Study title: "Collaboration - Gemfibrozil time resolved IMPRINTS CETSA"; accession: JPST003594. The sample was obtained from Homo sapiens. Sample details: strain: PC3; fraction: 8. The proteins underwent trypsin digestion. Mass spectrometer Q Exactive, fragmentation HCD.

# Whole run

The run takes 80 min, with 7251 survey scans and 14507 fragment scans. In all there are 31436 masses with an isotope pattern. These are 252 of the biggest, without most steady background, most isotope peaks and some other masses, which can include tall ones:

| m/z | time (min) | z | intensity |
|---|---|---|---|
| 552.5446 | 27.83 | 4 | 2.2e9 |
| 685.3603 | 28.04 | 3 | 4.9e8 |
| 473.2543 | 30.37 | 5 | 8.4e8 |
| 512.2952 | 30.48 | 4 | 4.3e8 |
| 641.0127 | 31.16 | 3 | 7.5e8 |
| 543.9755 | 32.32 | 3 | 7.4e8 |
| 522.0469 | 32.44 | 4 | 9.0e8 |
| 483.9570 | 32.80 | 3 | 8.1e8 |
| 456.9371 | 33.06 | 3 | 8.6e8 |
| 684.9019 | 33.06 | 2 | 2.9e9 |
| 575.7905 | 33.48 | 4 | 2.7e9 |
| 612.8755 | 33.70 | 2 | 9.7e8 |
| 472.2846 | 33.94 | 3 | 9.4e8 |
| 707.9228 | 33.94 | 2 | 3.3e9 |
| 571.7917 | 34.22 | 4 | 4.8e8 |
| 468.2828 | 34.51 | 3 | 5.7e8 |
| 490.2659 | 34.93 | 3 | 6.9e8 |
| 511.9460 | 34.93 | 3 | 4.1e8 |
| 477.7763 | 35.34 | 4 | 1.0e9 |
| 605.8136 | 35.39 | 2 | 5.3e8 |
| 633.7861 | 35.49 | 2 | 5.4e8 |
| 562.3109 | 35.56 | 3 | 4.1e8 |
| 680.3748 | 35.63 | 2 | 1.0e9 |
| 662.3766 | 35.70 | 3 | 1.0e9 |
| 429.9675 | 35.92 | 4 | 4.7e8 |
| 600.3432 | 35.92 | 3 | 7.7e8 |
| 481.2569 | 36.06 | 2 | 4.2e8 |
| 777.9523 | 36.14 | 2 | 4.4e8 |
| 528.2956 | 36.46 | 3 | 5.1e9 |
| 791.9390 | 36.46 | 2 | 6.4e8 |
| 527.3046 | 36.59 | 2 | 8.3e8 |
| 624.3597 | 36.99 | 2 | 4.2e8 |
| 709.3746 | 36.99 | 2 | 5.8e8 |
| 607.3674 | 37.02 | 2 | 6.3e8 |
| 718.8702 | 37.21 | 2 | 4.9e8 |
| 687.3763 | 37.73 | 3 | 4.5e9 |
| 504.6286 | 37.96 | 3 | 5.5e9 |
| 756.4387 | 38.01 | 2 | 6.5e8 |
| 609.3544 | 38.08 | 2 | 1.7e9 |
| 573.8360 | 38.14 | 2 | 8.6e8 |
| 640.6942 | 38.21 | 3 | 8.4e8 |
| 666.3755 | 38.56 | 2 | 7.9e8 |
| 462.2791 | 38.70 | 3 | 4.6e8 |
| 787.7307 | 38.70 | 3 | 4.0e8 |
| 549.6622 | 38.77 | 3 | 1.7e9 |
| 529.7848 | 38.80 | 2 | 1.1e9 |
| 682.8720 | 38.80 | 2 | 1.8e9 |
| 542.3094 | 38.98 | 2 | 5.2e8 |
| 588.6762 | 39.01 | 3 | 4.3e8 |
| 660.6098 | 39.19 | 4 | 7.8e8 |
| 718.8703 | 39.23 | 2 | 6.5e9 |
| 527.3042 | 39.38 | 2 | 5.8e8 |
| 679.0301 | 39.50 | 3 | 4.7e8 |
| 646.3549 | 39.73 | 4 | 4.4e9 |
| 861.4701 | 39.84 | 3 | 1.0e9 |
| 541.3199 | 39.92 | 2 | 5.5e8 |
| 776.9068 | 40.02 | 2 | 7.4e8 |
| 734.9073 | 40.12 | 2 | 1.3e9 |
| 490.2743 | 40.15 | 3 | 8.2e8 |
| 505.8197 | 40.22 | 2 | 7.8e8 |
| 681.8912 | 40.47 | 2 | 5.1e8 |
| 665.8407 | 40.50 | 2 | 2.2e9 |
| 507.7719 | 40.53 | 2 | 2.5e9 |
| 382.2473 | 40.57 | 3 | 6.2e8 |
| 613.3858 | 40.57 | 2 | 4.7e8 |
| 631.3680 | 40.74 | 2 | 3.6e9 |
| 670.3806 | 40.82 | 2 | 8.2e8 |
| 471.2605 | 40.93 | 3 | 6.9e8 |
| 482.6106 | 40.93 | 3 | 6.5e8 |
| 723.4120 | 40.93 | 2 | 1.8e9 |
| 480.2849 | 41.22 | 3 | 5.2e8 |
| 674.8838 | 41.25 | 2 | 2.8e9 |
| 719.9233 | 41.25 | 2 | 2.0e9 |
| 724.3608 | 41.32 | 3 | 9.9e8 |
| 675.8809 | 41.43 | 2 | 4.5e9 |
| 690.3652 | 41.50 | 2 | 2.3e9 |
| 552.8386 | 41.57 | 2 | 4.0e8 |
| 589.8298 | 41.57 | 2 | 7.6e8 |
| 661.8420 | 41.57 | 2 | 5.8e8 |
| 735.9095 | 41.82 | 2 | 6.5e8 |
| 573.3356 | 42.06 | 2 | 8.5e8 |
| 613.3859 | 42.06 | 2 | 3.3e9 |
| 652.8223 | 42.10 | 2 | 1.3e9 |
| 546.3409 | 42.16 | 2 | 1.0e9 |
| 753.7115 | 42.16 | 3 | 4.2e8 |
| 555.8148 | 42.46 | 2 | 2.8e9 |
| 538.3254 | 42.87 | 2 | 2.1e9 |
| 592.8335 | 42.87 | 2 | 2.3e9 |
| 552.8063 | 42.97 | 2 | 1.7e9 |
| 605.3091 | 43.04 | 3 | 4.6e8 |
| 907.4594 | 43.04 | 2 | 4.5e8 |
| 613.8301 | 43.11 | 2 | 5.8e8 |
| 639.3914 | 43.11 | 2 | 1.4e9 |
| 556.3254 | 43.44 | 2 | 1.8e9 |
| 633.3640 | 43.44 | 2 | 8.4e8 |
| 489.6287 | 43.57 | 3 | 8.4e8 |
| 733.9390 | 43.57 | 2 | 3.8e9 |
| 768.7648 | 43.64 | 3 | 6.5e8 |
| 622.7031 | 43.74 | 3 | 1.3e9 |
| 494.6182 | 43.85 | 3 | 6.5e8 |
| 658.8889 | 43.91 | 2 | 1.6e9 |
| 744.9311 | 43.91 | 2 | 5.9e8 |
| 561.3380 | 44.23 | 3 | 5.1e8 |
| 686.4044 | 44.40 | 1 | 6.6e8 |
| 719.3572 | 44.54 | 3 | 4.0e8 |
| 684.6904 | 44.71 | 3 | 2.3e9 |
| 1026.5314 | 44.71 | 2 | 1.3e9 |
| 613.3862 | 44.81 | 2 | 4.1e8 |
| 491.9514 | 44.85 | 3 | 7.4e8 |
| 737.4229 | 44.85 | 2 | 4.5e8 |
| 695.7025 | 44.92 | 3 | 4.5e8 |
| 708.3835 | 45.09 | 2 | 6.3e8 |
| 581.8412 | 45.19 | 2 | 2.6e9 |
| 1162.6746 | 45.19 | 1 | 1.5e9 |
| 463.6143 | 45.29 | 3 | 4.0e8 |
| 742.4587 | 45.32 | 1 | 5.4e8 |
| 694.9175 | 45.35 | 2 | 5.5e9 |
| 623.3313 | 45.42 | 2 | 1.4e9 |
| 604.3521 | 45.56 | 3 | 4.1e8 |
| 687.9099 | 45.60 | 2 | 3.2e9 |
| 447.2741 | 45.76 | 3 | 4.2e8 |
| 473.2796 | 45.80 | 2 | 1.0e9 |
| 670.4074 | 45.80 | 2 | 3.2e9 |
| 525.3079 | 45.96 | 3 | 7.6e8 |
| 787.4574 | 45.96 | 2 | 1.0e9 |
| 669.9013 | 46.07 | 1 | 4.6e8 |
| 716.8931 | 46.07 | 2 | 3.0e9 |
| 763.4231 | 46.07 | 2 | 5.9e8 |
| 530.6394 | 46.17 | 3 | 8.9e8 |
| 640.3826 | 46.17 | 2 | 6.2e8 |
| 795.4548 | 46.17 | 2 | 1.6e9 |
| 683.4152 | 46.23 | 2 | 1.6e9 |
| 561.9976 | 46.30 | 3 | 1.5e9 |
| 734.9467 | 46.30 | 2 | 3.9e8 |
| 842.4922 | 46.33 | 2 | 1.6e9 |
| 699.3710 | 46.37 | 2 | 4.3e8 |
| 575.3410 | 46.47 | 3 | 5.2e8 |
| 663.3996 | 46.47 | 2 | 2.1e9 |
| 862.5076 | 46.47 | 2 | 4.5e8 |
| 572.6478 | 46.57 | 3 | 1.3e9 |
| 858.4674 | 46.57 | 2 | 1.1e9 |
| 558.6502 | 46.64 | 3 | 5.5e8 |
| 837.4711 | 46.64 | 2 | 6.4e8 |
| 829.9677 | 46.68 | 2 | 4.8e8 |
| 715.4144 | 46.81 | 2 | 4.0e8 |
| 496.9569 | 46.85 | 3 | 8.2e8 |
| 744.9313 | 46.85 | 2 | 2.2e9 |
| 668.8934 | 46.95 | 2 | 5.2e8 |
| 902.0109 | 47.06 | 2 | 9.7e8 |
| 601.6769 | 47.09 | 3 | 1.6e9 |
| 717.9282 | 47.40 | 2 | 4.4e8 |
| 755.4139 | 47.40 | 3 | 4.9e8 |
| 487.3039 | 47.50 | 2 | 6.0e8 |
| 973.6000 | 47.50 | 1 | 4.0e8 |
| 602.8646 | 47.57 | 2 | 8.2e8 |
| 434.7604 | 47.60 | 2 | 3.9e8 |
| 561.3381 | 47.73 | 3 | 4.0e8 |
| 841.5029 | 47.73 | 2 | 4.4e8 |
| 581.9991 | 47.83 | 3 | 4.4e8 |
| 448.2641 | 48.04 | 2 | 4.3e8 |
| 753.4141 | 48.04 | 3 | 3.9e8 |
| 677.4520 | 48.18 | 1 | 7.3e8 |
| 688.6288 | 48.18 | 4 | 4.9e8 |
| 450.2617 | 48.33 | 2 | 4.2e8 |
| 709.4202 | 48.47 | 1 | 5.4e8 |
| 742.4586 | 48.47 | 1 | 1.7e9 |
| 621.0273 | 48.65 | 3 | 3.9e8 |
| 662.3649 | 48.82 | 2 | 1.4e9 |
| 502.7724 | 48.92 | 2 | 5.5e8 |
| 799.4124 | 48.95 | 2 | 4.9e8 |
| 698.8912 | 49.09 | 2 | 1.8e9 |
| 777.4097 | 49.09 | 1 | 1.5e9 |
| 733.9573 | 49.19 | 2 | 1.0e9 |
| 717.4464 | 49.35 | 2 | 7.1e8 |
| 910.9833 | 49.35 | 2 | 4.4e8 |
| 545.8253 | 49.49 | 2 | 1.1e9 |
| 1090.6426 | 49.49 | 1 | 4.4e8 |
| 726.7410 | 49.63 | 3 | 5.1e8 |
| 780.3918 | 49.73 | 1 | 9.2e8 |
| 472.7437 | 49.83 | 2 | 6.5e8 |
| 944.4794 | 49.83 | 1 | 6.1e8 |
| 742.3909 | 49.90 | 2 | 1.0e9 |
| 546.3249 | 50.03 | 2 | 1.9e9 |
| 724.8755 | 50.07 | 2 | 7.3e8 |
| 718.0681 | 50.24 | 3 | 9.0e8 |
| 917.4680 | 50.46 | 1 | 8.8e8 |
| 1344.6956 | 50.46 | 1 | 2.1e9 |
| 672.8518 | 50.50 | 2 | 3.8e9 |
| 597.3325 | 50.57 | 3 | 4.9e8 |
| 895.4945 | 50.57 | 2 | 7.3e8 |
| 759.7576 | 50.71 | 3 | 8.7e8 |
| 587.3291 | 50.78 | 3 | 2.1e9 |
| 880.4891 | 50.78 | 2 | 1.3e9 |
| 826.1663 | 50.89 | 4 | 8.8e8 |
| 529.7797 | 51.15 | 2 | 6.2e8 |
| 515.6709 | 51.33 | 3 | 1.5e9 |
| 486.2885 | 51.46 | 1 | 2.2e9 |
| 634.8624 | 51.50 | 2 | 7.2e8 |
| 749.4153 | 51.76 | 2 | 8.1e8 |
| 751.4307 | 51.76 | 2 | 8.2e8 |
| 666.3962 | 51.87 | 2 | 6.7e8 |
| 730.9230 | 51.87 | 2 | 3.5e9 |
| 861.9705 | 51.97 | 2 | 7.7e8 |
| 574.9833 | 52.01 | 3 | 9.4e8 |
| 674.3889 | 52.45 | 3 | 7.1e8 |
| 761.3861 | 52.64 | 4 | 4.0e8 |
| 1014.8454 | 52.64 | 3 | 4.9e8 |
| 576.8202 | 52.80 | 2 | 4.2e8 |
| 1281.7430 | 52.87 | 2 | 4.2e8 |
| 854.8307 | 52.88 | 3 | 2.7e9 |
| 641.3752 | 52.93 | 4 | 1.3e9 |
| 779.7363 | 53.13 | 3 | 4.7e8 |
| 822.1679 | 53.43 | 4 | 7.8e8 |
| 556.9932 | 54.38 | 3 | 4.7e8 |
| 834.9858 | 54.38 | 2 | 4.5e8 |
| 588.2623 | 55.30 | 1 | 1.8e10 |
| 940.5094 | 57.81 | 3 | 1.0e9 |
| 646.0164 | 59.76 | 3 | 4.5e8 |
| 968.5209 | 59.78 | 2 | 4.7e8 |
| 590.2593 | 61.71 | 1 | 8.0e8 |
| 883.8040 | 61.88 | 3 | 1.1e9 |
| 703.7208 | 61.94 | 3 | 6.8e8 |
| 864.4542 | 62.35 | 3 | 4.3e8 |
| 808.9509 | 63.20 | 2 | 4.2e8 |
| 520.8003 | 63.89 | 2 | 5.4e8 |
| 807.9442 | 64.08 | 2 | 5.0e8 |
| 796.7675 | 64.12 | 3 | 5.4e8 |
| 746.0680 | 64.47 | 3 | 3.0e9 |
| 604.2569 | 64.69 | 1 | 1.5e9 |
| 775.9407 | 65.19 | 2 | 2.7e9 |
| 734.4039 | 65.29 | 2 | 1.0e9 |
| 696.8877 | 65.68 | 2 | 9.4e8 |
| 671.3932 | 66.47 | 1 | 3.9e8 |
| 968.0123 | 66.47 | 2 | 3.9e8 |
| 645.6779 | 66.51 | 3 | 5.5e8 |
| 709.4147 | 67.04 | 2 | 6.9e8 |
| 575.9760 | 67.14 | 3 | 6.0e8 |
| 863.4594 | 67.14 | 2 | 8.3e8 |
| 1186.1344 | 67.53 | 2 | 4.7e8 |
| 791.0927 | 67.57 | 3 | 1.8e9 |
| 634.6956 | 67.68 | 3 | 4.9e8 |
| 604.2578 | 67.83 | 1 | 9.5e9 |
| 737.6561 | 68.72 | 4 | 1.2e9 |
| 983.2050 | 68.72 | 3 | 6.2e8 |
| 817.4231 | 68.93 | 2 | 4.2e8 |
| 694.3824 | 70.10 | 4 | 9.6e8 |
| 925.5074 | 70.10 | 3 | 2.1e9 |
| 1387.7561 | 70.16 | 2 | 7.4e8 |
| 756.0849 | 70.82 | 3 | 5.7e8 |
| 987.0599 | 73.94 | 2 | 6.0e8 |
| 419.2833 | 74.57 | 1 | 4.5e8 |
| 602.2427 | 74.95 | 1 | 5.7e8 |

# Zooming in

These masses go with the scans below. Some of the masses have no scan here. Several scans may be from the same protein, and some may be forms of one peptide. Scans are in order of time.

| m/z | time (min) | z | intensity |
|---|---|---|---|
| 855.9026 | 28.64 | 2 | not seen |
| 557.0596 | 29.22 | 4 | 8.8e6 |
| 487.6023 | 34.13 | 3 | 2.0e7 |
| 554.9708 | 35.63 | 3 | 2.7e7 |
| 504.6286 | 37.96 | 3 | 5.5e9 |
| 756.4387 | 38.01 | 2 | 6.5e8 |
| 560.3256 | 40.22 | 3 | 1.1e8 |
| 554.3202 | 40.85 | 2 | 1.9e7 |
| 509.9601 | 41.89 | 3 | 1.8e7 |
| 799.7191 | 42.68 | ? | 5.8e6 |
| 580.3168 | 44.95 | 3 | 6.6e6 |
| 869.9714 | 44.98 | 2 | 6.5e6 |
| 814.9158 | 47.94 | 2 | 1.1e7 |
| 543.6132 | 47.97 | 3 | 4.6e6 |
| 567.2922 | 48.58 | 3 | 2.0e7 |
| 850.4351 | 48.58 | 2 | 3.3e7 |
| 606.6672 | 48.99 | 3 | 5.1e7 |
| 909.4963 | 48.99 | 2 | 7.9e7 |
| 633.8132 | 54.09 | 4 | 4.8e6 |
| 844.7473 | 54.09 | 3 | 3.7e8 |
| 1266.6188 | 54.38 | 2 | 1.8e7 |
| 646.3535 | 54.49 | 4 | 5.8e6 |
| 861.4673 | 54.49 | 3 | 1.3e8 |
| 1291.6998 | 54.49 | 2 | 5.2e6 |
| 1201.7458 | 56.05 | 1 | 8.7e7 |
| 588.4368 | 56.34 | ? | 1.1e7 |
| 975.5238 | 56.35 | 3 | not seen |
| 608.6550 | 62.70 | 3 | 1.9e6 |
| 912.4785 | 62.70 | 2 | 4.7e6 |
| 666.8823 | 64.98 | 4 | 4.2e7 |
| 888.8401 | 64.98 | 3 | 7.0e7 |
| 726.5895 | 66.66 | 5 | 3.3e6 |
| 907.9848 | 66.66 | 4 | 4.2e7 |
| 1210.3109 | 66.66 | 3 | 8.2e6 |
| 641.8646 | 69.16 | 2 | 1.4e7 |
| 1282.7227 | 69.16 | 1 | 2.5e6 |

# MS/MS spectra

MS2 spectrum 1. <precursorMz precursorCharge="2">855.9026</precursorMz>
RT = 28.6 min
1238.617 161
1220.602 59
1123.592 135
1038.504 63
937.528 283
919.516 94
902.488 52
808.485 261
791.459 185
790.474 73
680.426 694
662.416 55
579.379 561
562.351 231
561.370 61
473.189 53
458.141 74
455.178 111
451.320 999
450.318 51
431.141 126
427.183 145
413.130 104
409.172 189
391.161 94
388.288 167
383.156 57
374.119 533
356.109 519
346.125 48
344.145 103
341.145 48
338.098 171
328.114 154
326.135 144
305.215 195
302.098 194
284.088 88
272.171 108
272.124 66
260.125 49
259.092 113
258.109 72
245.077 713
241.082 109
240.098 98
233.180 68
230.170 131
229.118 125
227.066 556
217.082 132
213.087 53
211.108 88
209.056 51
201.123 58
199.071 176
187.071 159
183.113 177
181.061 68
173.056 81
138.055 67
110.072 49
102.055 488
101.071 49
Fragment matches:
101.071	Q immonium
102.055	a1
173.056	internal DG
187.071	internal GE
201.123	internal EV-CO
211.108	internal EV-H2O
217.082	a2
227.066	b2-H2O
229.118	internal EV
240.098	internal EQ-H2O
241.082	internal EE-H2O
245.077	b2
258.109	internal EQ
259.092	internal EE
272.124	internal VDG
284.088	internal DGE-H2O
302.098	internal DGE
305.215	tag ion
326.135	internal DEV-H2O
344.145	internal DEV
346.125	a3
356.109	b3-H2O
374.119	b3
431.141	internal DGEE
451.320	y1
455.178	b4-H2O
473.189	b4
561.370	y2-H2O
562.351	y2-NH3
579.379	y2
662.416	y3-H2O
680.426	y3
790.474	y4-H2O
791.459	y4-NH3
808.485	y4
919.516	y5-H2O
937.528	y5
1123.592	y7
1220.602	y8-H2O
1238.617	y8
Best match: EDEVDGEEQTQK(tmtpro) (firm, 99%)

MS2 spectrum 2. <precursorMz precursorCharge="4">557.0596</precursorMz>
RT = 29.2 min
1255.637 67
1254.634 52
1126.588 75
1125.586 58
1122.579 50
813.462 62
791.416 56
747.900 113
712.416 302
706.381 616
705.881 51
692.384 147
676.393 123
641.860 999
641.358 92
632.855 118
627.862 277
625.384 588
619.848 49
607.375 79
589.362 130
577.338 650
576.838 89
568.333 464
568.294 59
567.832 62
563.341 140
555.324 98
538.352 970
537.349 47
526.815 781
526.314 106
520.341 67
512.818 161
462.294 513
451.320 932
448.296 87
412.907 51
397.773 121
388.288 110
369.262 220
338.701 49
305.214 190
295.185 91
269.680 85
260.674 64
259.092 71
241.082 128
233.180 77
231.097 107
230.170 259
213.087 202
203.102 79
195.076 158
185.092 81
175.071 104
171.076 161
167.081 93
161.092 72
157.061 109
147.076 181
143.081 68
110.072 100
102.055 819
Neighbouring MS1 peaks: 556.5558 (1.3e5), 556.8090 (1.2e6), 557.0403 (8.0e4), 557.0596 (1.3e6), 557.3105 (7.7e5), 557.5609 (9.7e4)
Fragment matches:
102.055	E immonium
147.076	internal SS-CO
157.061	internal SS-H2O
175.071	internal SS
203.102	internal ET-CO
213.087	internal ET-H2O
231.097	internal ET
241.082	internal EE-H2O
259.092	internal EE
260.674	y2-H2O++
269.680	y2++
305.214	tag ion
369.262	b1++
397.773	b2++
451.320	y1
462.294	b3++
520.341	y2-H2O
526.815	b4++
538.352	y2
568.333	b5-H2O++
577.338	b5++
607.375	y3-H2O
625.384	y3
632.855	b6-H2O++
641.860	b6++
706.381	b7++
712.416	y4
747.900	b8-H2O++
791.416	b9-H2O++
813.462	y5
Best match: (tmtpro)-K(tmtpro)GEETEETSSSK(tmtpro) as its M+1 isotope (firm, 99%)

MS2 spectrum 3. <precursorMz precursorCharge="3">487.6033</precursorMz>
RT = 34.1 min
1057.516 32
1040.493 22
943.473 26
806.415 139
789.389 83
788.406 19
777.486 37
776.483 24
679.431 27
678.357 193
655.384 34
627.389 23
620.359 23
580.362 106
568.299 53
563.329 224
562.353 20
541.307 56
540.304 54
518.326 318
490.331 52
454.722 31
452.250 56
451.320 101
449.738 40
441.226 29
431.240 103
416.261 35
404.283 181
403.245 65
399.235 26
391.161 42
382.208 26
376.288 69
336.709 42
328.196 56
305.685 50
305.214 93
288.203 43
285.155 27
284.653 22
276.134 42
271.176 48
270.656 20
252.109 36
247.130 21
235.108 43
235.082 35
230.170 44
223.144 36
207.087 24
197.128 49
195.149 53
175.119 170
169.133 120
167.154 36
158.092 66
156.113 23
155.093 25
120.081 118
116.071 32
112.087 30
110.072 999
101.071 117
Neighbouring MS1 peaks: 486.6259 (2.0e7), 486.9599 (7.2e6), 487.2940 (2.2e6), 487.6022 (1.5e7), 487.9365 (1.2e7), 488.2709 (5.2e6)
Fragment matches:
101.071	Q immonium
110.072	H immonium
112.087	R-NH3 immonium
120.081	F immonium
158.092	y1-NH3
175.119	y1
252.109	internal NH
271.176	y2-NH3
276.134	internal FQ
288.203	y2
305.214	tag ion
328.196	b3++
376.288	a1
391.161	internal QDF
399.235	y3-NH3
404.283	b1
416.261	y3
441.226	b5-NH3++
449.738	b5++
490.331	a2
518.326	b2
563.329	y4
627.389	a3
655.384	b3
678.357	y5
788.406	y6-H2O
789.389	y6-NH3
806.415	y6
943.473	y7
1040.493	y8-NH3
1057.516	y8
Best match: (tmtpro)-VNHQDFQLR (firm, 99%)

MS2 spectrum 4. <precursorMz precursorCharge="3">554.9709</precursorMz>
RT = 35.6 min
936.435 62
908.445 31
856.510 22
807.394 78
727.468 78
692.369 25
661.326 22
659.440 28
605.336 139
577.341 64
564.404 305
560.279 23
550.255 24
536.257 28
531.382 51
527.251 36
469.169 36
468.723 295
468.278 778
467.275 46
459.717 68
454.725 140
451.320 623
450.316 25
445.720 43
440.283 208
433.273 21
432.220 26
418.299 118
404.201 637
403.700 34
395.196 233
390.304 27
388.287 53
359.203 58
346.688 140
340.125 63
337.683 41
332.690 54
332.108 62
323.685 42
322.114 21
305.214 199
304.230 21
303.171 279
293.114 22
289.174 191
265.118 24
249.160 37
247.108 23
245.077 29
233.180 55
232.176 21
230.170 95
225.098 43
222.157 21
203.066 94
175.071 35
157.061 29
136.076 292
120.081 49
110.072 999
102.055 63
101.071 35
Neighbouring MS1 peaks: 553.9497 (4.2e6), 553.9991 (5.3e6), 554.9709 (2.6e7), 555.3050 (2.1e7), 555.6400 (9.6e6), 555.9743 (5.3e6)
Fragment matches:
102.055	E immonium
110.072	H immonium
136.076	Y immonium
175.071	internal SD-CO
203.066	internal SD
225.098	internal HS
245.077	internal DE
265.118	internal EY-CO
293.114	internal EY
303.171	b2++
305.214	tag ion
322.114	internal HSD-H2O
332.108	internal SDE
337.683	b3-H2O++
340.125	internal HSD
346.688	b3++
395.196	b4-H2O++
404.201	b4++
440.283	a1
451.320	y1
459.717	b5-H2O++
468.278	b1
468.723	b5++
469.169	internal HSDE
550.255	b6++
564.404	y2
577.341	a2
605.336	b2
692.369	b3
727.468	y3
807.394	b4
856.510	y4
908.445	a5
936.435	b5
Best match: (tmtpro)-YHSDEYIK(tmtpro) (firm, 99%)

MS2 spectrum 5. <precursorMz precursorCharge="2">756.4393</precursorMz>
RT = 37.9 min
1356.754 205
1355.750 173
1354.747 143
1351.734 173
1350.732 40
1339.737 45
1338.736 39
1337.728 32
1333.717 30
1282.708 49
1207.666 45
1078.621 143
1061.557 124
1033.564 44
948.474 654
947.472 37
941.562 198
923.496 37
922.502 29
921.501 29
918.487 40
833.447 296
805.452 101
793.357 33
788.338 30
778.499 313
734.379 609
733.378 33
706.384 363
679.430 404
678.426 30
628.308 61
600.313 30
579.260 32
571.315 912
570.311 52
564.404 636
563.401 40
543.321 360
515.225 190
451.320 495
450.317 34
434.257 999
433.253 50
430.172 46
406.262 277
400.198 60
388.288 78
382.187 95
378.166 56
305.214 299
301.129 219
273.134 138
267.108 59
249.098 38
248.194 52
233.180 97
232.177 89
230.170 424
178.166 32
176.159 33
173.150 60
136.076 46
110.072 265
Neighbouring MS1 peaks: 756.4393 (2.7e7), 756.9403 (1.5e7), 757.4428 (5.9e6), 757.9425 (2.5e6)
Fragment matches:
110.072	H immonium
136.076	Y immonium
273.134	internal HY-CO
301.129	internal HY
305.214	tag ion
378.166	internal YVD
400.198	internal HYV
406.262	a1
434.257	b1
451.320	y1
515.225	internal HYVD
543.321	a2
564.404	y2
571.315	b2
679.430	y3
706.384	a3
734.379	b3
778.499	y4
805.452	a4
833.447	b4
941.562	y5
948.474	b5
1033.564	a6
1061.557	b6
1078.621	y6
Best match: (tmtpro)-EHYVDLK(tmtpro) (firm, 99%)

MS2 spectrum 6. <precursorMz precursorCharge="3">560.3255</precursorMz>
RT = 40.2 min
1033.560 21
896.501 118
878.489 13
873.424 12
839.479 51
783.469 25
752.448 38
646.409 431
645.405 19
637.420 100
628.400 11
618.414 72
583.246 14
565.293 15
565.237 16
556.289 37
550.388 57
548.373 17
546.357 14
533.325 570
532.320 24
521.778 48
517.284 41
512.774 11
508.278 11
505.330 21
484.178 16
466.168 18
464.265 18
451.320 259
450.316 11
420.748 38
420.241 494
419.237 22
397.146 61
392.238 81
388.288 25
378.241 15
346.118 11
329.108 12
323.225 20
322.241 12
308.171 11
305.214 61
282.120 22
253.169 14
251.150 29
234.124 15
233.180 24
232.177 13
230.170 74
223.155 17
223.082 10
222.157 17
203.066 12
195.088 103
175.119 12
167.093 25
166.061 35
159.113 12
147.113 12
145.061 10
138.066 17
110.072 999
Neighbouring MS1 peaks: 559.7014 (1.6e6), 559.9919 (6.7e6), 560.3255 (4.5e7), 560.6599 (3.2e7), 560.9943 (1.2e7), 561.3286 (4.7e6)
Fragment matches:
110.072	H immonium
145.061	internal GS
167.093	internal HG-CO
195.088	internal HG
203.066	internal SD
223.155	internal IH-CO
251.150	internal IH
282.120	internal HGS
305.214	tag ion
308.171	internal IHG
392.238	b4++
397.146	internal HGSD
420.241	b1
420.748	b5++
451.320	y1
464.265	b6++
505.330	a2
508.278	y7-H2O++
512.774	b7-H2O++
517.284	y7++
521.778	b7++
533.325	b2
550.388	y2
556.289	b8-H2O++
565.293	b8++
618.414	a3
628.400	b3-H2O
637.420	y3
646.409	b3
752.448	y4
783.469	b4
839.479	y5
878.489	y6-H2O
896.501	y6
1033.560	y7
Best match: (tmtpro)-N(deam)IIHGSDSVK(tmtpro) (firm, 99%)

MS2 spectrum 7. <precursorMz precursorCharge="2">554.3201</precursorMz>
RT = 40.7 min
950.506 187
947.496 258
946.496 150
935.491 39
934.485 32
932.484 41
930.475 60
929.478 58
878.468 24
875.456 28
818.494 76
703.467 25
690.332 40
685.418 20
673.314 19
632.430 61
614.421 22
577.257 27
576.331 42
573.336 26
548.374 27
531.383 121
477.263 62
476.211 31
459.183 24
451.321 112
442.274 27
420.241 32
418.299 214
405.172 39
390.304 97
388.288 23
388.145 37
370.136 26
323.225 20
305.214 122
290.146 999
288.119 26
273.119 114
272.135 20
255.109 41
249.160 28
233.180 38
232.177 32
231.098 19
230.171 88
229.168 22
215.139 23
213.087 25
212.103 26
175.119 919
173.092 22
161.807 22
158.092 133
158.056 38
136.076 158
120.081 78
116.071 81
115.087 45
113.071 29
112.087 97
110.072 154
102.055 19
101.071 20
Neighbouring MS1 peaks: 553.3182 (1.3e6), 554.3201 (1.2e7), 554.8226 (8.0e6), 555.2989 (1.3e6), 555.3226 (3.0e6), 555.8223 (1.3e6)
Fragment matches:
112.087	R-NH3 immonium
158.092	y1-NH3
173.092	internal TA
175.119	y1
215.139	internal LT
272.135	y2-H2O
273.119	y2-NH3
288.119	internal TAD
290.146	y2
305.214	tag ion
388.145	y3-NH3
390.304	a1
405.172	y3
418.299	b1
459.183	y4-NH3
476.211	y4
531.383	b2
577.257	y5
614.421	b3-H2O
632.430	b3
673.314	y6-NH3
703.467	b4
818.494	b5
Best match: (tmtpro)-LLTADDR (firm, 99%)

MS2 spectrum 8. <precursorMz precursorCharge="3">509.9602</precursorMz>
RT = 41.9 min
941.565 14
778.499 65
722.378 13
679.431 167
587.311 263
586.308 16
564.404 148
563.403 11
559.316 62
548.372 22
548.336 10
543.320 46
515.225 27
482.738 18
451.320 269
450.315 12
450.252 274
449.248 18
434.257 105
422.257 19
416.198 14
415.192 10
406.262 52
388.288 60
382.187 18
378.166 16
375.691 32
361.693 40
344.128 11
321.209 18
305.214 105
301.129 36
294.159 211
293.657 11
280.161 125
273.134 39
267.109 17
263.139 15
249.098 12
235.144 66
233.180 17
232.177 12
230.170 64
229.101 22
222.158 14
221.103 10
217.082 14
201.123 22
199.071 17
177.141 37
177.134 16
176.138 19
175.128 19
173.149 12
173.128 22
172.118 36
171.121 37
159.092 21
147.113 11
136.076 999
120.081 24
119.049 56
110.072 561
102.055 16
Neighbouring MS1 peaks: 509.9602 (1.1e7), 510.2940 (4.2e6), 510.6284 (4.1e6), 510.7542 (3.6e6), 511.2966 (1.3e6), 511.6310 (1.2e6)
Compared with scan 5, this peptide measures about 15.99 Da heavier. Shared peaks include that scan's b1, y1, y2, y3, y4 and y5. Shifted by that mass: that scan's b2 to 587.311.
Fragment matches:
102.055	E immonium
110.072	H immonium
136.076	Y immonium
235.144	internal YV-CO
263.139	internal YV
294.159	b2++
305.214	tag ion
375.691	b3++
378.166	internal YVD
406.262	a1
434.257	b1
451.320	y1
482.738	b5++
559.316	a2
564.404	y2
587.311	b2
679.431	y3
722.378	a3
778.499	y4
941.565	y5
Best match: (tmtpro)-EH(ox)YVDLK(tmtpro) (fair, 70%)

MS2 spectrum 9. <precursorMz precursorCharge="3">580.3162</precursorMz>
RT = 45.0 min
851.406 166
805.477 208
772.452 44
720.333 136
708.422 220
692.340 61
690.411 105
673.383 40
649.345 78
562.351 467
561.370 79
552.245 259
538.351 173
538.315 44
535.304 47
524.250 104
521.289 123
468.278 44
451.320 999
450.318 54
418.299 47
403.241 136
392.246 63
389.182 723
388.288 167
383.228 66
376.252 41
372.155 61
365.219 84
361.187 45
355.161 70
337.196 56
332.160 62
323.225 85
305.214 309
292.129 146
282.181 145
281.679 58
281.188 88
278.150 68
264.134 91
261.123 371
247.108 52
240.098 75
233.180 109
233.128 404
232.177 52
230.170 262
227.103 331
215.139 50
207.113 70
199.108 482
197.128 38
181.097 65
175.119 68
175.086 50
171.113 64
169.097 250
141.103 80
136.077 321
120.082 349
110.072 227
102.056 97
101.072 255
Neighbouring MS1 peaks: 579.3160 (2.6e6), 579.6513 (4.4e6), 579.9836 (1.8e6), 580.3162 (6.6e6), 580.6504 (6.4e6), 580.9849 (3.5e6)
Fragment matches:
101.072	Q immonium
102.056	E immonium
136.077	Y immonium
141.103	internal PA-CO
169.097	internal PA
171.113	internal TP-CO
181.097	internal TP-H2O
197.128	internal LT-H2O
199.108	internal TP
215.139	internal LT
227.103	internal PE
233.128	a2
261.123	b2
264.134	internal YQ-CO
281.679	y2-NH3++
282.181	internal PAL
292.129	internal YQ
305.214	tag ion
332.160	internal YPA
355.161	internal PEQ
361.187	a3
372.155	b3-NH3
383.228	internal PALT
389.182	b3
403.241	y4++
451.320	y1
524.250	a4
552.245	b4
561.370	y2-H2O
562.351	y2-NH3
690.411	y3-H2O
692.340	a6
708.422	y3
720.333	b6
805.477	y4
Best match: PYQYPALTPEQK(tmtpro) (firm, 99%)

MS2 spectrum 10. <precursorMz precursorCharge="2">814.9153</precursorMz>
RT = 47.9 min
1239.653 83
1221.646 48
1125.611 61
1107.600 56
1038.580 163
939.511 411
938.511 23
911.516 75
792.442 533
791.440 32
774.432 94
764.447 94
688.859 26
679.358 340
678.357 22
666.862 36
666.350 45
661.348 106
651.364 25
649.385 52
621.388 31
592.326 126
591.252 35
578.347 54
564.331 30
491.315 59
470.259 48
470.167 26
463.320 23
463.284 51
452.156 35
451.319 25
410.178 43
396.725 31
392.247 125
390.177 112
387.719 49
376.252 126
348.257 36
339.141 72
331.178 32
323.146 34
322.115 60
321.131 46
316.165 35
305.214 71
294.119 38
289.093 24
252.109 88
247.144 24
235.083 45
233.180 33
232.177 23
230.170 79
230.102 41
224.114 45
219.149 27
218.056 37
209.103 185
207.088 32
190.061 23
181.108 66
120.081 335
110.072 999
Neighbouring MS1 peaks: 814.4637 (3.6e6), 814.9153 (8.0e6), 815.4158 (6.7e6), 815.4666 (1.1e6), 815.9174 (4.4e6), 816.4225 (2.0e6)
Fragment matches:
110.072	H immonium
120.081	F immonium
181.108	internal HA-CO
209.103	internal HA
219.149	internal FV-CO
224.114	internal NH-CO
247.144	internal FV
252.109	internal NH
305.214	tag ion
321.131	internal SNH-H2O
323.146	internal NHA
339.141	internal SNH
348.257	a1
376.252	b1
390.177	y3
410.178	internal SNHA
463.284	b2
564.331	a3
591.252	y5
592.326	b3
651.364	a4
661.348	b4-H2O
679.358	b4
688.859	b10++
764.447	a5
774.432	b5-H2O
792.442	b5
911.516	a6
939.511	b6
1038.580	b7
1107.600	b8-H2O
1125.611	b8
1221.646	b9-H2O
1239.653	b9
Best match: (tmtpro)-ASESLFVSNHAY (firm, 99%)

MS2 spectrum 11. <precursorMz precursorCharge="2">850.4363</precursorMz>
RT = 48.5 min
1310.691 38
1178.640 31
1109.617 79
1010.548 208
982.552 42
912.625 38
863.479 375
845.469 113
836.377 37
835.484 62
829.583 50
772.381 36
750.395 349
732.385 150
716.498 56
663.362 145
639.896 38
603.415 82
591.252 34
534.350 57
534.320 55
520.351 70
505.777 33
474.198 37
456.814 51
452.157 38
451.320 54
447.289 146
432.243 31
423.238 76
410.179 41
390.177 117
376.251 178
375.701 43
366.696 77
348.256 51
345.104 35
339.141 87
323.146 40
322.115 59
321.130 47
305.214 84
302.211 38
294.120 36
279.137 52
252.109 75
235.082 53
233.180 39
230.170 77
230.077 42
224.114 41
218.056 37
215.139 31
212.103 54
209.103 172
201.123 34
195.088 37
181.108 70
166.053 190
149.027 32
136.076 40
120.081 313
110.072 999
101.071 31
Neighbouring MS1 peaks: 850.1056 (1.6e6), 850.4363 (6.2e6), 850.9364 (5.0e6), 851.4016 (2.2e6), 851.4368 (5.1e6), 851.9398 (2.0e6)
Compared with scan 10, the neutral mass is about 71.04 Da heavier. The peaks in common include that scan's b1, y3 and y5. Moved by the same mass: scan 10's b2 to 534.320 (b3 here), b3 to 663.362 (b4 here), b4 to 750.395 (b5 here), b5 to 863.479 (b6 here), b6 to 1010.548 (b7 here).
Fragment matches:
110.072	H immonium
120.081	F immonium
136.076	Y immonium
181.108	internal HA-CO
201.123	internal SL
209.103	internal HA
224.114	internal NH-CO
252.109	internal NH
305.214	tag ion
321.130	internal SNH-H2O
323.146	internal NHA
339.141	internal SNH
348.256	a1
376.251	b1
390.177	y3
410.179	internal SNHA
447.289	b2
534.320	b3
591.252	y5
663.362	b4
732.385	b5-H2O
750.395	b5
835.484	a6
845.469	b6-H2O
863.479	b6
982.552	a7
1010.548	b7
1109.617	b8
1178.640	b9-H2O
1310.691	b10
Best match: (tmtpro)-AASESLFVSNHAY (firm, 99%)

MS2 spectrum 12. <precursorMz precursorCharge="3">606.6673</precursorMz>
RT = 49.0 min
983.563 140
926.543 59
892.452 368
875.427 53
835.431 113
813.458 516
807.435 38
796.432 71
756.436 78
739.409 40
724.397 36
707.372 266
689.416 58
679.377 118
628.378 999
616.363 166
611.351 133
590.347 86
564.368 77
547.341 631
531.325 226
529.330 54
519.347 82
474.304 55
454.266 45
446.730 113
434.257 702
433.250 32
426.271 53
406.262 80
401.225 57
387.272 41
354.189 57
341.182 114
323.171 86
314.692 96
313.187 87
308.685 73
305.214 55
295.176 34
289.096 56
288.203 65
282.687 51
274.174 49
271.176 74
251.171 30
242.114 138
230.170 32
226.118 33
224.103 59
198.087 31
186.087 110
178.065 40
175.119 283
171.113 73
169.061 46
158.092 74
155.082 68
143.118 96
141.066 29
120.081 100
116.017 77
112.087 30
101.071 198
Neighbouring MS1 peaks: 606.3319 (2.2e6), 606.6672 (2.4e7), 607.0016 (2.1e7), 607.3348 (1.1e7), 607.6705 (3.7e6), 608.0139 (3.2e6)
Fragment matches:
101.071	Q immonium
112.087	R-NH3 immonium
143.118	internal GL-CO
155.082	internal PG
158.092	y1-NH3
171.113	internal GL
175.119	y1
186.087	internal QG
224.103	internal PGS-H2O
226.118	internal QP
242.114	internal PGS
271.176	y2-NH3
288.203	y2
289.096	internal C(cam)Q
305.214	tag ion
314.692	y6++
341.182	internal PGSV
387.272	y3
406.262	a1
434.257	b1
454.266	internal PGSVL
474.304	y4
519.347	a2
529.330	b2-H2O
531.325	y5
547.341	b2
611.351	y6-NH3
628.378	y6
679.377	a3
707.372	b3
739.409	y7-NH3
756.436	y7
796.432	y8-NH3
807.435	a4
813.458	y8
835.431	b4
875.427	b5-NH3
892.452	b5
926.543	y9
983.563	y10
Best match: (tmtpro)-ELC(cam)QGLGQPGSVLR (firm, 99%)

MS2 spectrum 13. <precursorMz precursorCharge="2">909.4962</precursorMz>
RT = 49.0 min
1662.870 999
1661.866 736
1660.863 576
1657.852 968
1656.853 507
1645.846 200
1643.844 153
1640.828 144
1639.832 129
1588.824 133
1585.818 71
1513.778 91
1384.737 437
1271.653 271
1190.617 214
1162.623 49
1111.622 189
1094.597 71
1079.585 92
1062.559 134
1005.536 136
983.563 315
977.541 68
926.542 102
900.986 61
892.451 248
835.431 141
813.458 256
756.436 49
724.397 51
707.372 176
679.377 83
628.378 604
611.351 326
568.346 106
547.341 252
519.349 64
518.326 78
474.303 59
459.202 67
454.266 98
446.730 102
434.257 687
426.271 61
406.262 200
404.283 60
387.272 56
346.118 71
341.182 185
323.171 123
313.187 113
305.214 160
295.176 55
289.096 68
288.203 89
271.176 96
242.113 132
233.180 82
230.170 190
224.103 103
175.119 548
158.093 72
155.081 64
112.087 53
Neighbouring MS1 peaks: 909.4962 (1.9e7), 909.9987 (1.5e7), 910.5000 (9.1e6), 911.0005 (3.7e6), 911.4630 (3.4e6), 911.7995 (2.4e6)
The same neutral mass as scan 12, at another charge and at about the same time. The peaks in common include that scan's y2, y3, y4, y6, y7, y8, y9 and y10.
Fragment matches:
112.087	R-NH3 immonium
155.081	internal PG
158.093	y1-NH3
175.119	y1
224.103	internal PGS-H2O
242.113	internal PGS
271.176	y2-NH3
288.203	y2
289.096	internal C(cam)Q
305.214	tag ion
341.182	internal PGSV
346.118	internal C(cam)QG
387.272	y3
406.262	a1
434.257	b1
454.266	internal PGSVL
459.202	internal LC(cam)QG
474.303	y4
519.349	a2
547.341	b2
611.351	y6-NH3
628.378	y6
679.377	a3
707.372	b3
756.436	y7
813.458	y8
835.431	b4
892.451	b5
900.986	precursor-NH3++
926.542	y9
977.541	a6
983.563	y10
1005.536	b6
1062.559	b7
1094.597	y11-NH3
1111.622	y11
1162.623	a8
1190.617	b8
1271.653	y12
1384.737	y13
Best match: (tmtpro)-ELC(cam)QGLGQPGSVLR (firm, 99%)

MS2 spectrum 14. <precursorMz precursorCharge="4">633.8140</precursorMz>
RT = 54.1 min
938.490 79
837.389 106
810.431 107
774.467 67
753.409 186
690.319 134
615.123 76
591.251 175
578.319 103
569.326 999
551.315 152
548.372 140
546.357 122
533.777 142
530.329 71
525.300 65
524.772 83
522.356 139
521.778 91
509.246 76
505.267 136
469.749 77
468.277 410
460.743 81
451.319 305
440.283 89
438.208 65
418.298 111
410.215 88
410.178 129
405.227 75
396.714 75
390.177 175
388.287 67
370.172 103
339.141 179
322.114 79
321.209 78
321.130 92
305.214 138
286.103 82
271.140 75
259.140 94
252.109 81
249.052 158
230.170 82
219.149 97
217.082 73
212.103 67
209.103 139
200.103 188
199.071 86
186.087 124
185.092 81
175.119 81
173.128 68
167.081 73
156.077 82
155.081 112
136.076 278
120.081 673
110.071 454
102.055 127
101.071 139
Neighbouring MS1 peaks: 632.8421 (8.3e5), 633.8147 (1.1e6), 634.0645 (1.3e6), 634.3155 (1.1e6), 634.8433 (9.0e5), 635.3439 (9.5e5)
Fragment matches:
101.071	Q immonium
102.055	E immonium
110.071	H immonium
120.081	F immonium
136.076	Y immonium
167.081	internal PS-H2O
185.092	internal PS
186.087	internal GQ
199.071	internal SE-H2O
200.103	internal QA
209.103	internal HA
217.082	internal SE
252.109	internal NH
271.140	internal AGAA
305.214	tag ion
321.130	internal SNH-H2O
339.141	internal SNH
370.172	internal PSGQ
390.177	y3
410.178	internal SNHA
438.208	internal VSNH
440.283	a1
468.277	b1
551.315	b2-H2O
569.326	b2
591.251	y5
690.319	y6
753.409	b4
810.431	b5
837.389	y7
938.490	b6
Best match: (tmtpro)-YTPSGQAGAAASESLFVSNHAY (good, 90%)

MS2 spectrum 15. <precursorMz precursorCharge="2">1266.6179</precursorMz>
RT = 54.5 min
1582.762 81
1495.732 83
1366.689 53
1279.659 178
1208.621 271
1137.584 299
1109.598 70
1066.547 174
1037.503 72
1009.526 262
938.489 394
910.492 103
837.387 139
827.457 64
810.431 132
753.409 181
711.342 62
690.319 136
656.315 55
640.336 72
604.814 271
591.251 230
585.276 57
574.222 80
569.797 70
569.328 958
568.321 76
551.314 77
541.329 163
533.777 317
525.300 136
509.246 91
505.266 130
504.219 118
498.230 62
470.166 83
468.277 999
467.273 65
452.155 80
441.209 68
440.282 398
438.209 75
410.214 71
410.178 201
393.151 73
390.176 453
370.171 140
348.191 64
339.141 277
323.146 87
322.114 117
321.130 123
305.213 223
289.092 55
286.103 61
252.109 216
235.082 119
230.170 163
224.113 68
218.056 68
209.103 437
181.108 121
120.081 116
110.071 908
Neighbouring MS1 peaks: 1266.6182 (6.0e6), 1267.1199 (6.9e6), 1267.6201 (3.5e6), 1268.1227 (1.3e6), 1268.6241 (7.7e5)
The same neutral mass as scan 14, at another charge and at about the same time. Shared peaks include that scan's b2, b4, b5, b6, y3, y5, y6 and y7.
Fragment matches:
110.071	H immonium
120.081	F immonium
181.108	internal HA-CO
209.103	internal HA
224.113	internal NH-CO
252.109	internal NH
305.213	tag ion
321.130	internal SNH-H2O
323.146	internal NHA
339.141	internal SNH
348.191	internal SLF
370.171	internal PSGQ
390.176	y3
410.178	internal SNHA
438.209	internal VSNH
440.282	a1
441.209	internal PSGQA
468.277	b1
498.230	internal PSGQAG
504.219	y4
541.329	a2
551.314	b2-H2O
569.328	b2
574.222	y5-NH3
591.251	y5
690.319	y6
753.409	b4
810.431	b5
837.387	y7
910.492	a6
938.489	b6
1009.526	b7
1037.503	y9
1066.547	b8
1137.584	b9
1208.621	b10
1279.659	b11
1366.689	b12
1495.732	b13
1582.762	b14
Best match: (tmtpro)-YTPSGQAGAAASESLFVSNHAY (firm, 99%)

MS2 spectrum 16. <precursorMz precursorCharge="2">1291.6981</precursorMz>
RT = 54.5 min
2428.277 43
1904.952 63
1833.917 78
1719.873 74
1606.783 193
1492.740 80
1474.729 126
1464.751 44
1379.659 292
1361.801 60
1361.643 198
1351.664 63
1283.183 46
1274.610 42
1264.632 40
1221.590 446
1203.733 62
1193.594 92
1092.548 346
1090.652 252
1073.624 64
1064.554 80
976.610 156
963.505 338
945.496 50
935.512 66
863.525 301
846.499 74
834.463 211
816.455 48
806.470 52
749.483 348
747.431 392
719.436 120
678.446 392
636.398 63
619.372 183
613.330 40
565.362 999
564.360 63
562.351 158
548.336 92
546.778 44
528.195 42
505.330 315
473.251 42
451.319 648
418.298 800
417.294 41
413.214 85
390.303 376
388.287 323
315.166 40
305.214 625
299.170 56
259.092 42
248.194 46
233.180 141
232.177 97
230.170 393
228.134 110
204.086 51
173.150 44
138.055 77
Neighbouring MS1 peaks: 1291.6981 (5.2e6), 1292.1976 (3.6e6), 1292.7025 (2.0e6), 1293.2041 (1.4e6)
Fragment matches:
228.134	internal IN
259.092	internal EE
299.170	internal LNA
305.214	tag ion
315.166	internal SIN
390.303	a1
413.214	internal NLNA
418.298	b1
451.319	y1
505.330	b2
548.336	y2-NH3
562.351	b3
565.362	y2
619.372	b4
678.446	y3
719.436	a5
747.431	b5
749.483	y4
806.470	a6
816.455	b6-H2O
834.463	b6
846.499	y5-NH3
863.525	y5
935.512	a7
945.496	b7-H2O
963.505	b7
976.610	y6
1064.554	a8
1073.624	y7-NH3
1090.652	y7
1092.548	b8
1193.594	a9
1203.733	y8
1221.590	b9
1274.610	b10-H2O
1283.183	precursor-NH3++
1351.664	a11
1361.643	b11-H2O
1361.801	y10
1379.659	b11
1464.751	a12
1474.729	b12-H2O
1492.740	b12
1606.783	b13
1719.873	b14
1833.917	b15
1904.952	b16
Best match: (tmtpro)-LSGGQSEEEASINLNAINK(tmtpro) (firm, 99%)

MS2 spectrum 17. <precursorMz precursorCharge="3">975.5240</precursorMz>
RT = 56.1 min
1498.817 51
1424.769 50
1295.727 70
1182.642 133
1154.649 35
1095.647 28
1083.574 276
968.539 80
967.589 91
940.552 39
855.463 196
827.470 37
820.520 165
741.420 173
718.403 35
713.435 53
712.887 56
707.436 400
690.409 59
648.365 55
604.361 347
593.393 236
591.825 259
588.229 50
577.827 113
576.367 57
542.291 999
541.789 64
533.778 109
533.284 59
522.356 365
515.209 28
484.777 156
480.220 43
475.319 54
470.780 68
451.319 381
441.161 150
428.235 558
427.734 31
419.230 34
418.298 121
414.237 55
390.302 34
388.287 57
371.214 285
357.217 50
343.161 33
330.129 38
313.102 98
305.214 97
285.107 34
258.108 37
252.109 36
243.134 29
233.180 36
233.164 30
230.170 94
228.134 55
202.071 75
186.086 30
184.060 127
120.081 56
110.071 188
Fragment matches: nothing assigned
Best match: no reliable match

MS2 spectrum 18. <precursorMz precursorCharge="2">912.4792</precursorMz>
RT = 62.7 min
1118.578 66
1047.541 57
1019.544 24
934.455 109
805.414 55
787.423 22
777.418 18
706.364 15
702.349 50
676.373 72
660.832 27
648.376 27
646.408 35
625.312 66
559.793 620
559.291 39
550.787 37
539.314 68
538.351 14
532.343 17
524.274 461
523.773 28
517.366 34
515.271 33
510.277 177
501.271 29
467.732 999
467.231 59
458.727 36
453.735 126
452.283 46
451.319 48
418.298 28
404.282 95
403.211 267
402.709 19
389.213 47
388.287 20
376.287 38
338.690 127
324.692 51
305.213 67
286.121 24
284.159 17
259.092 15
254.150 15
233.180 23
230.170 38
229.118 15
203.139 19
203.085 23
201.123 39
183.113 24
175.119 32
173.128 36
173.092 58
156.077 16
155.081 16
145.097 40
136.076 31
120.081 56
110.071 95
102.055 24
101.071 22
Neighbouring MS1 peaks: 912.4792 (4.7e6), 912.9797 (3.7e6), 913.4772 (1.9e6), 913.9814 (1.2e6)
Fragment matches:
102.055	E immonium
110.071	H immonium
120.081	F immonium
203.139	y2
305.213	tag ion
452.283	b1
539.314	b2
550.787	b7-H2O++
559.793	b7++
625.312	b8++
648.376	a3
660.832	b9++
676.373	b3
702.349	b10-H2O++
777.418	y8
805.414	b4
934.455	b5
1019.544	y10
1047.541	b6
1118.578	b7
Best match: (tmtpro)-FSHEEIAMATVTAL (firm, 99%)

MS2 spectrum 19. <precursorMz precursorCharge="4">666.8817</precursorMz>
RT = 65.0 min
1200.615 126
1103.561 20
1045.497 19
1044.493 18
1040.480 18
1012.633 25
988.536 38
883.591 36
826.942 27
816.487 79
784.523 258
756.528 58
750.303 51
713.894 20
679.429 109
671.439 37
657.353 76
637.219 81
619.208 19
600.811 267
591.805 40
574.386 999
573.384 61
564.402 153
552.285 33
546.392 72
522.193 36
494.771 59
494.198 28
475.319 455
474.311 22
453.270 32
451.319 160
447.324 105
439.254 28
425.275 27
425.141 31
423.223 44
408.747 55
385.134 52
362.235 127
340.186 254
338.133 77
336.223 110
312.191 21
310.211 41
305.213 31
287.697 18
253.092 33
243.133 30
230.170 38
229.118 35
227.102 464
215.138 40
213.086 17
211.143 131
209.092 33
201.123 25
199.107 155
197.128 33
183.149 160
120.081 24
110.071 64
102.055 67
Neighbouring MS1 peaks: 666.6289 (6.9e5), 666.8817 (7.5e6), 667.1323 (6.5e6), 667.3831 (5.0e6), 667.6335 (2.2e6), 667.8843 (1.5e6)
Fragment matches:
102.055	E immonium
110.071	H immonium
183.149	internal PI-CO
197.128	internal VP
199.107	internal EP-CO
201.123	internal VE-CO
209.092	internal EP-H2O
211.143	internal PI
213.086	internal PD
215.138	internal EI-CO
227.102	internal EP
229.118	internal VE
243.133	internal EI
253.092	internal DH
305.213	tag ion
310.211	internal IVP
340.186	internal PEI
362.235	b1
385.134	internal PDGD
408.747	y4++
425.141	internal DGDH
439.254	internal PIVE
447.324	a2
451.319	y1
453.270	internal PEIL
475.319	b2
494.771	y6++
522.193	internal PDGDH
546.392	a3
552.285	y7++
564.402	y2
574.386	b3
591.805	y8-H2O++
600.811	y8++
637.219	internal PDGDHD
657.353	y9++
671.439	b4
679.429	y3
713.894	y10++
756.528	a5
784.523	b5
816.487	y4
826.942	y12++
883.591	b6
988.536	y6
1012.633	b7
1103.561	y7
1200.615	y8
Best match: (tmtpro)-GIVPIVEPEILPDGDHDLK(tmtpro) (firm, 99%)

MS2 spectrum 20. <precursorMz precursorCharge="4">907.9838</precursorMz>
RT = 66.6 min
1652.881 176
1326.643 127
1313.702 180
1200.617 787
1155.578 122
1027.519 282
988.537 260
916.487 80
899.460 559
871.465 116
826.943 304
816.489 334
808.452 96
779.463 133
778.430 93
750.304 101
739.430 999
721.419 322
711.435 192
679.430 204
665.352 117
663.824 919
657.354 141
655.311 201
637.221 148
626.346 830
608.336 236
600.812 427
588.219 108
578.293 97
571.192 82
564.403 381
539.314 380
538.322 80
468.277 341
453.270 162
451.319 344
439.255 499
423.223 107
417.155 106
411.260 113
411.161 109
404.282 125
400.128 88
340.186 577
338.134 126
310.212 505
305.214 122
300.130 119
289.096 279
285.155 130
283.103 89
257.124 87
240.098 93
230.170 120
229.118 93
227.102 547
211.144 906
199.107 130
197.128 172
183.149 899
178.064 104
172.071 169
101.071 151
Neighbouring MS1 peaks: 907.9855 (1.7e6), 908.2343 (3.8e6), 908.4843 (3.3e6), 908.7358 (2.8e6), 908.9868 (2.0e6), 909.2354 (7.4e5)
Relative to scan 19, this peptide measures about 964.41 Da heavier. Recurring here: that scan's y2, y3, y4, y6, y8, y8++, y9++ and y12++. Moved by the same mass: that scan's b1 to 1326.643 (b9 here).
Fragment matches:
101.071	Q immonium
172.071	internal NG
183.149	internal PI-CO
197.128	internal VP
199.107	internal EP-CO
211.144	internal PI
227.102	internal EP
229.118	internal VE
257.124	internal QQ
285.155	internal NGI
289.096	internal C(cam)Q
300.130	internal QNG
305.214	tag ion
310.212	internal IVP
340.186	internal PEI
417.155	internal C(cam)QQ
439.255	internal PIVE
451.319	y1
453.270	internal PEIL
468.277	b1
539.314	b2
564.403	y2
600.812	y8++
608.336	b3-H2O
626.346	b3
637.221	internal PDGDHD
657.354	y9++
665.352	internal PIVEPE
679.430	y3
711.435	a4
721.419	b4-H2O
739.430	b4
816.489	y4
826.943	y12++
871.465	a5
899.460	b5
988.537	y6
1027.519	b6
1155.578	b7
1200.617	y8
1313.702	y9
1326.643	b9
1652.881	y12
Best match: (tmtpro)-YASIC(cam)QQNGIVPIVEPEILPDGDHDLK(tmtpro) (firm, 99%)

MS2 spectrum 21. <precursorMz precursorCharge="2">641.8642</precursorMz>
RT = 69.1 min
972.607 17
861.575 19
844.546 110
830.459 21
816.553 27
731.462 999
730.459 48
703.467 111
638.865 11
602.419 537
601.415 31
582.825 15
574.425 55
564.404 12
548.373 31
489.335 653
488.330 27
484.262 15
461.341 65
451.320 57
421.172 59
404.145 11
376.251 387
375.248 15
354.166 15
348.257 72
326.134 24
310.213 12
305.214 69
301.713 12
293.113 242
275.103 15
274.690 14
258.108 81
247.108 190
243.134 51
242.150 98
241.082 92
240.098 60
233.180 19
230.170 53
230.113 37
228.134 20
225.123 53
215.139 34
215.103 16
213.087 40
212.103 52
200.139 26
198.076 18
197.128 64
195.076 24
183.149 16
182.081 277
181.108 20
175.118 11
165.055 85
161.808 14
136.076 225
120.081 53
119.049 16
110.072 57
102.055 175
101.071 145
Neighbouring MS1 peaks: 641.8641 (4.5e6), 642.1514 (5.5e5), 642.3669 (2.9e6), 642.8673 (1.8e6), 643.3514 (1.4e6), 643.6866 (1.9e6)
Fragment matches:
101.071	Q immonium
102.055	E immonium
136.076	Y immonium
182.081	y1
215.139	internal LE-CO
225.123	internal LE-H2O
230.113	internal QE-CO
240.098	internal QE-H2O
242.150	internal LQ
243.134	internal LE
258.108	internal QE
293.113	y2-H2O
305.214	tag ion
348.257	a1
376.251	b1
421.172	y3-H2O
461.341	a2
489.335	b2
574.425	a3
602.419	b3
703.467	a4
731.462	b4
816.553	a5
844.546	b5
972.607	b6
Best match: (tmtpro)-ALLELQEY (firm, 99%)

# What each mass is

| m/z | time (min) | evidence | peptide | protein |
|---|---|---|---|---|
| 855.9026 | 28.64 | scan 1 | EDEVDGEEQTQK(tmtpro) | CFDP1 |
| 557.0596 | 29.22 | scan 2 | (tmtpro)-K(tmtpro)GEETEETSSSK(tmtpro) as its M+1 isotope | CFDP1 |
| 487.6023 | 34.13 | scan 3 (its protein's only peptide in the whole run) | (tmtpro)-VNHQDFQLR | XPNPEP1 (rests on one peptide) |
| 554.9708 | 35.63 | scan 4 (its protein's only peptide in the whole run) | (tmtpro)-YHSDEYIK(tmtpro) | HDAC2 (rests on one peptide) |
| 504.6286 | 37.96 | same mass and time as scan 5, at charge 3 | (tmtpro)-EHYVDLK(tmtpro) | a variant or close relative of NME2 |
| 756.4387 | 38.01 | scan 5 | (tmtpro)-EHYVDLK(tmtpro) | a variant or close relative of NME2 |
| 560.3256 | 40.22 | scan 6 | (tmtpro)-N(deam)IIHGSDSVK(tmtpro) | NME2 (or a close relative) |
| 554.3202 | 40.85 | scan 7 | (tmtpro)-LLTADDR | ALDOA |
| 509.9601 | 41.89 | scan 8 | (tmtpro)-EH(ox)YVDLK(tmtpro) (uncertain) | a variant or close relative of NME2, if the peptide is right |
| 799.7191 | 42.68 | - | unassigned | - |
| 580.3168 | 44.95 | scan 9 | PYQYPALTPEQK(tmtpro) | ALDOA |
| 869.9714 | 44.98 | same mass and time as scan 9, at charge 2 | PYQYPALTPEQK(tmtpro) | ALDOA |
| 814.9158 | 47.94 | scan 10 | (tmtpro)-ASESLFVSNHAY | ALDOA |
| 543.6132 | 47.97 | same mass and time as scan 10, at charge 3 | (tmtpro)-ASESLFVSNHAY | ALDOA |
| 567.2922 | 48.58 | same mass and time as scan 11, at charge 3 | (tmtpro)-AASESLFVSNHAY | ALDOA |
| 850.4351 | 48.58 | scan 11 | (tmtpro)-AASESLFVSNHAY | ALDOA |
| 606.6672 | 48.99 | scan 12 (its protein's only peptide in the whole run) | (tmtpro)-ELC(cam)QGLGQPGSVLR | RNH1 (rests on one peptide) |
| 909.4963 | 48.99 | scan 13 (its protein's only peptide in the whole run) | (tmtpro)-ELC(cam)QGLGQPGSVLR | RNH1 (rests on one peptide) |
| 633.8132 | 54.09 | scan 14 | (tmtpro)-YTPSGQAGAAASESLFVSNHAY | ALDOA |
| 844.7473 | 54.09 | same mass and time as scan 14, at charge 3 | (tmtpro)-YTPSGQAGAAASESLFVSNHAY | ALDOA |
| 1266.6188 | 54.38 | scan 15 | (tmtpro)-YTPSGQAGAAASESLFVSNHAY | ALDOA |
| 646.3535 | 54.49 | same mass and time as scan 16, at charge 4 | (tmtpro)-LSGGQSEEEASINLNAINK(tmtpro) | ALDOA |
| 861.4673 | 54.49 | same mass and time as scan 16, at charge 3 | (tmtpro)-LSGGQSEEEASINLNAINK(tmtpro) | ALDOA |
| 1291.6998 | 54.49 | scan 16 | (tmtpro)-LSGGQSEEEASINLNAINK(tmtpro) | ALDOA |
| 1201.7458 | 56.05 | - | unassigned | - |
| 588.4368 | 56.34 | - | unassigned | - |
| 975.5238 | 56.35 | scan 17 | unassigned | - |
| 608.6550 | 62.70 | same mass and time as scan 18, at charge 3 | (tmtpro)-FSHEEIAMATVTAL | ALDOA |
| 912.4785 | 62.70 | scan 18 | (tmtpro)-FSHEEIAMATVTAL | ALDOA |
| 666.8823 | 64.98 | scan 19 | (tmtpro)-GIVPIVEPEILPDGDHDLK(tmtpro) | ALDOA (or a close relative) |
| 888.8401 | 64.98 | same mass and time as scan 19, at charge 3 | (tmtpro)-GIVPIVEPEILPDGDHDLK(tmtpro) | ALDOA (or a close relative) |
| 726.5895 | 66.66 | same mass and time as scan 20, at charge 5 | (tmtpro)-YASIC(cam)QQNGIVPIVEPEILPDGDHDLK(tmtpro) | ALDOA (or a close relative) |
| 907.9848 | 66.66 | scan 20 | (tmtpro)-YASIC(cam)QQNGIVPIVEPEILPDGDHDLK(tmtpro) | ALDOA (or a close relative) |
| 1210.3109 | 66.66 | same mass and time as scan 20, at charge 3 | (tmtpro)-YASIC(cam)QQNGIVPIVEPEILPDGDHDLK(tmtpro) | ALDOA (or a close relative) |
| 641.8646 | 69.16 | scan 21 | (tmtpro)-ALLELQEY | ITPA |
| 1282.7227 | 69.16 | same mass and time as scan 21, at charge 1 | (tmtpro)-ALLELQEY | ITPA |

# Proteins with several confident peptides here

- Scans 1 and 2: 2 peptides of Craniofacial development protein 1 (CFDP1, Q9UEE9). These scans cover residues 36-47 and 135-146 of its 299 residues.
- Scans 5 and 6: 2 peptides of Nucleoside diphosphate kinase B (NME2, P22392) or of its close relatives. Scan 8 may belong here too.
- Scans 7, 9, 10, 11, 14, 15, 16, 18, 19 and 20: 9 peptides of Fructose-bisphosphate aldolase A (ALDOA, P04075). These scans cover residues 2-13, 63-69, 174-200, 244-257, 271-289 and 343-364 of its 364 residues. 2 of the peptides could also come from a close relative.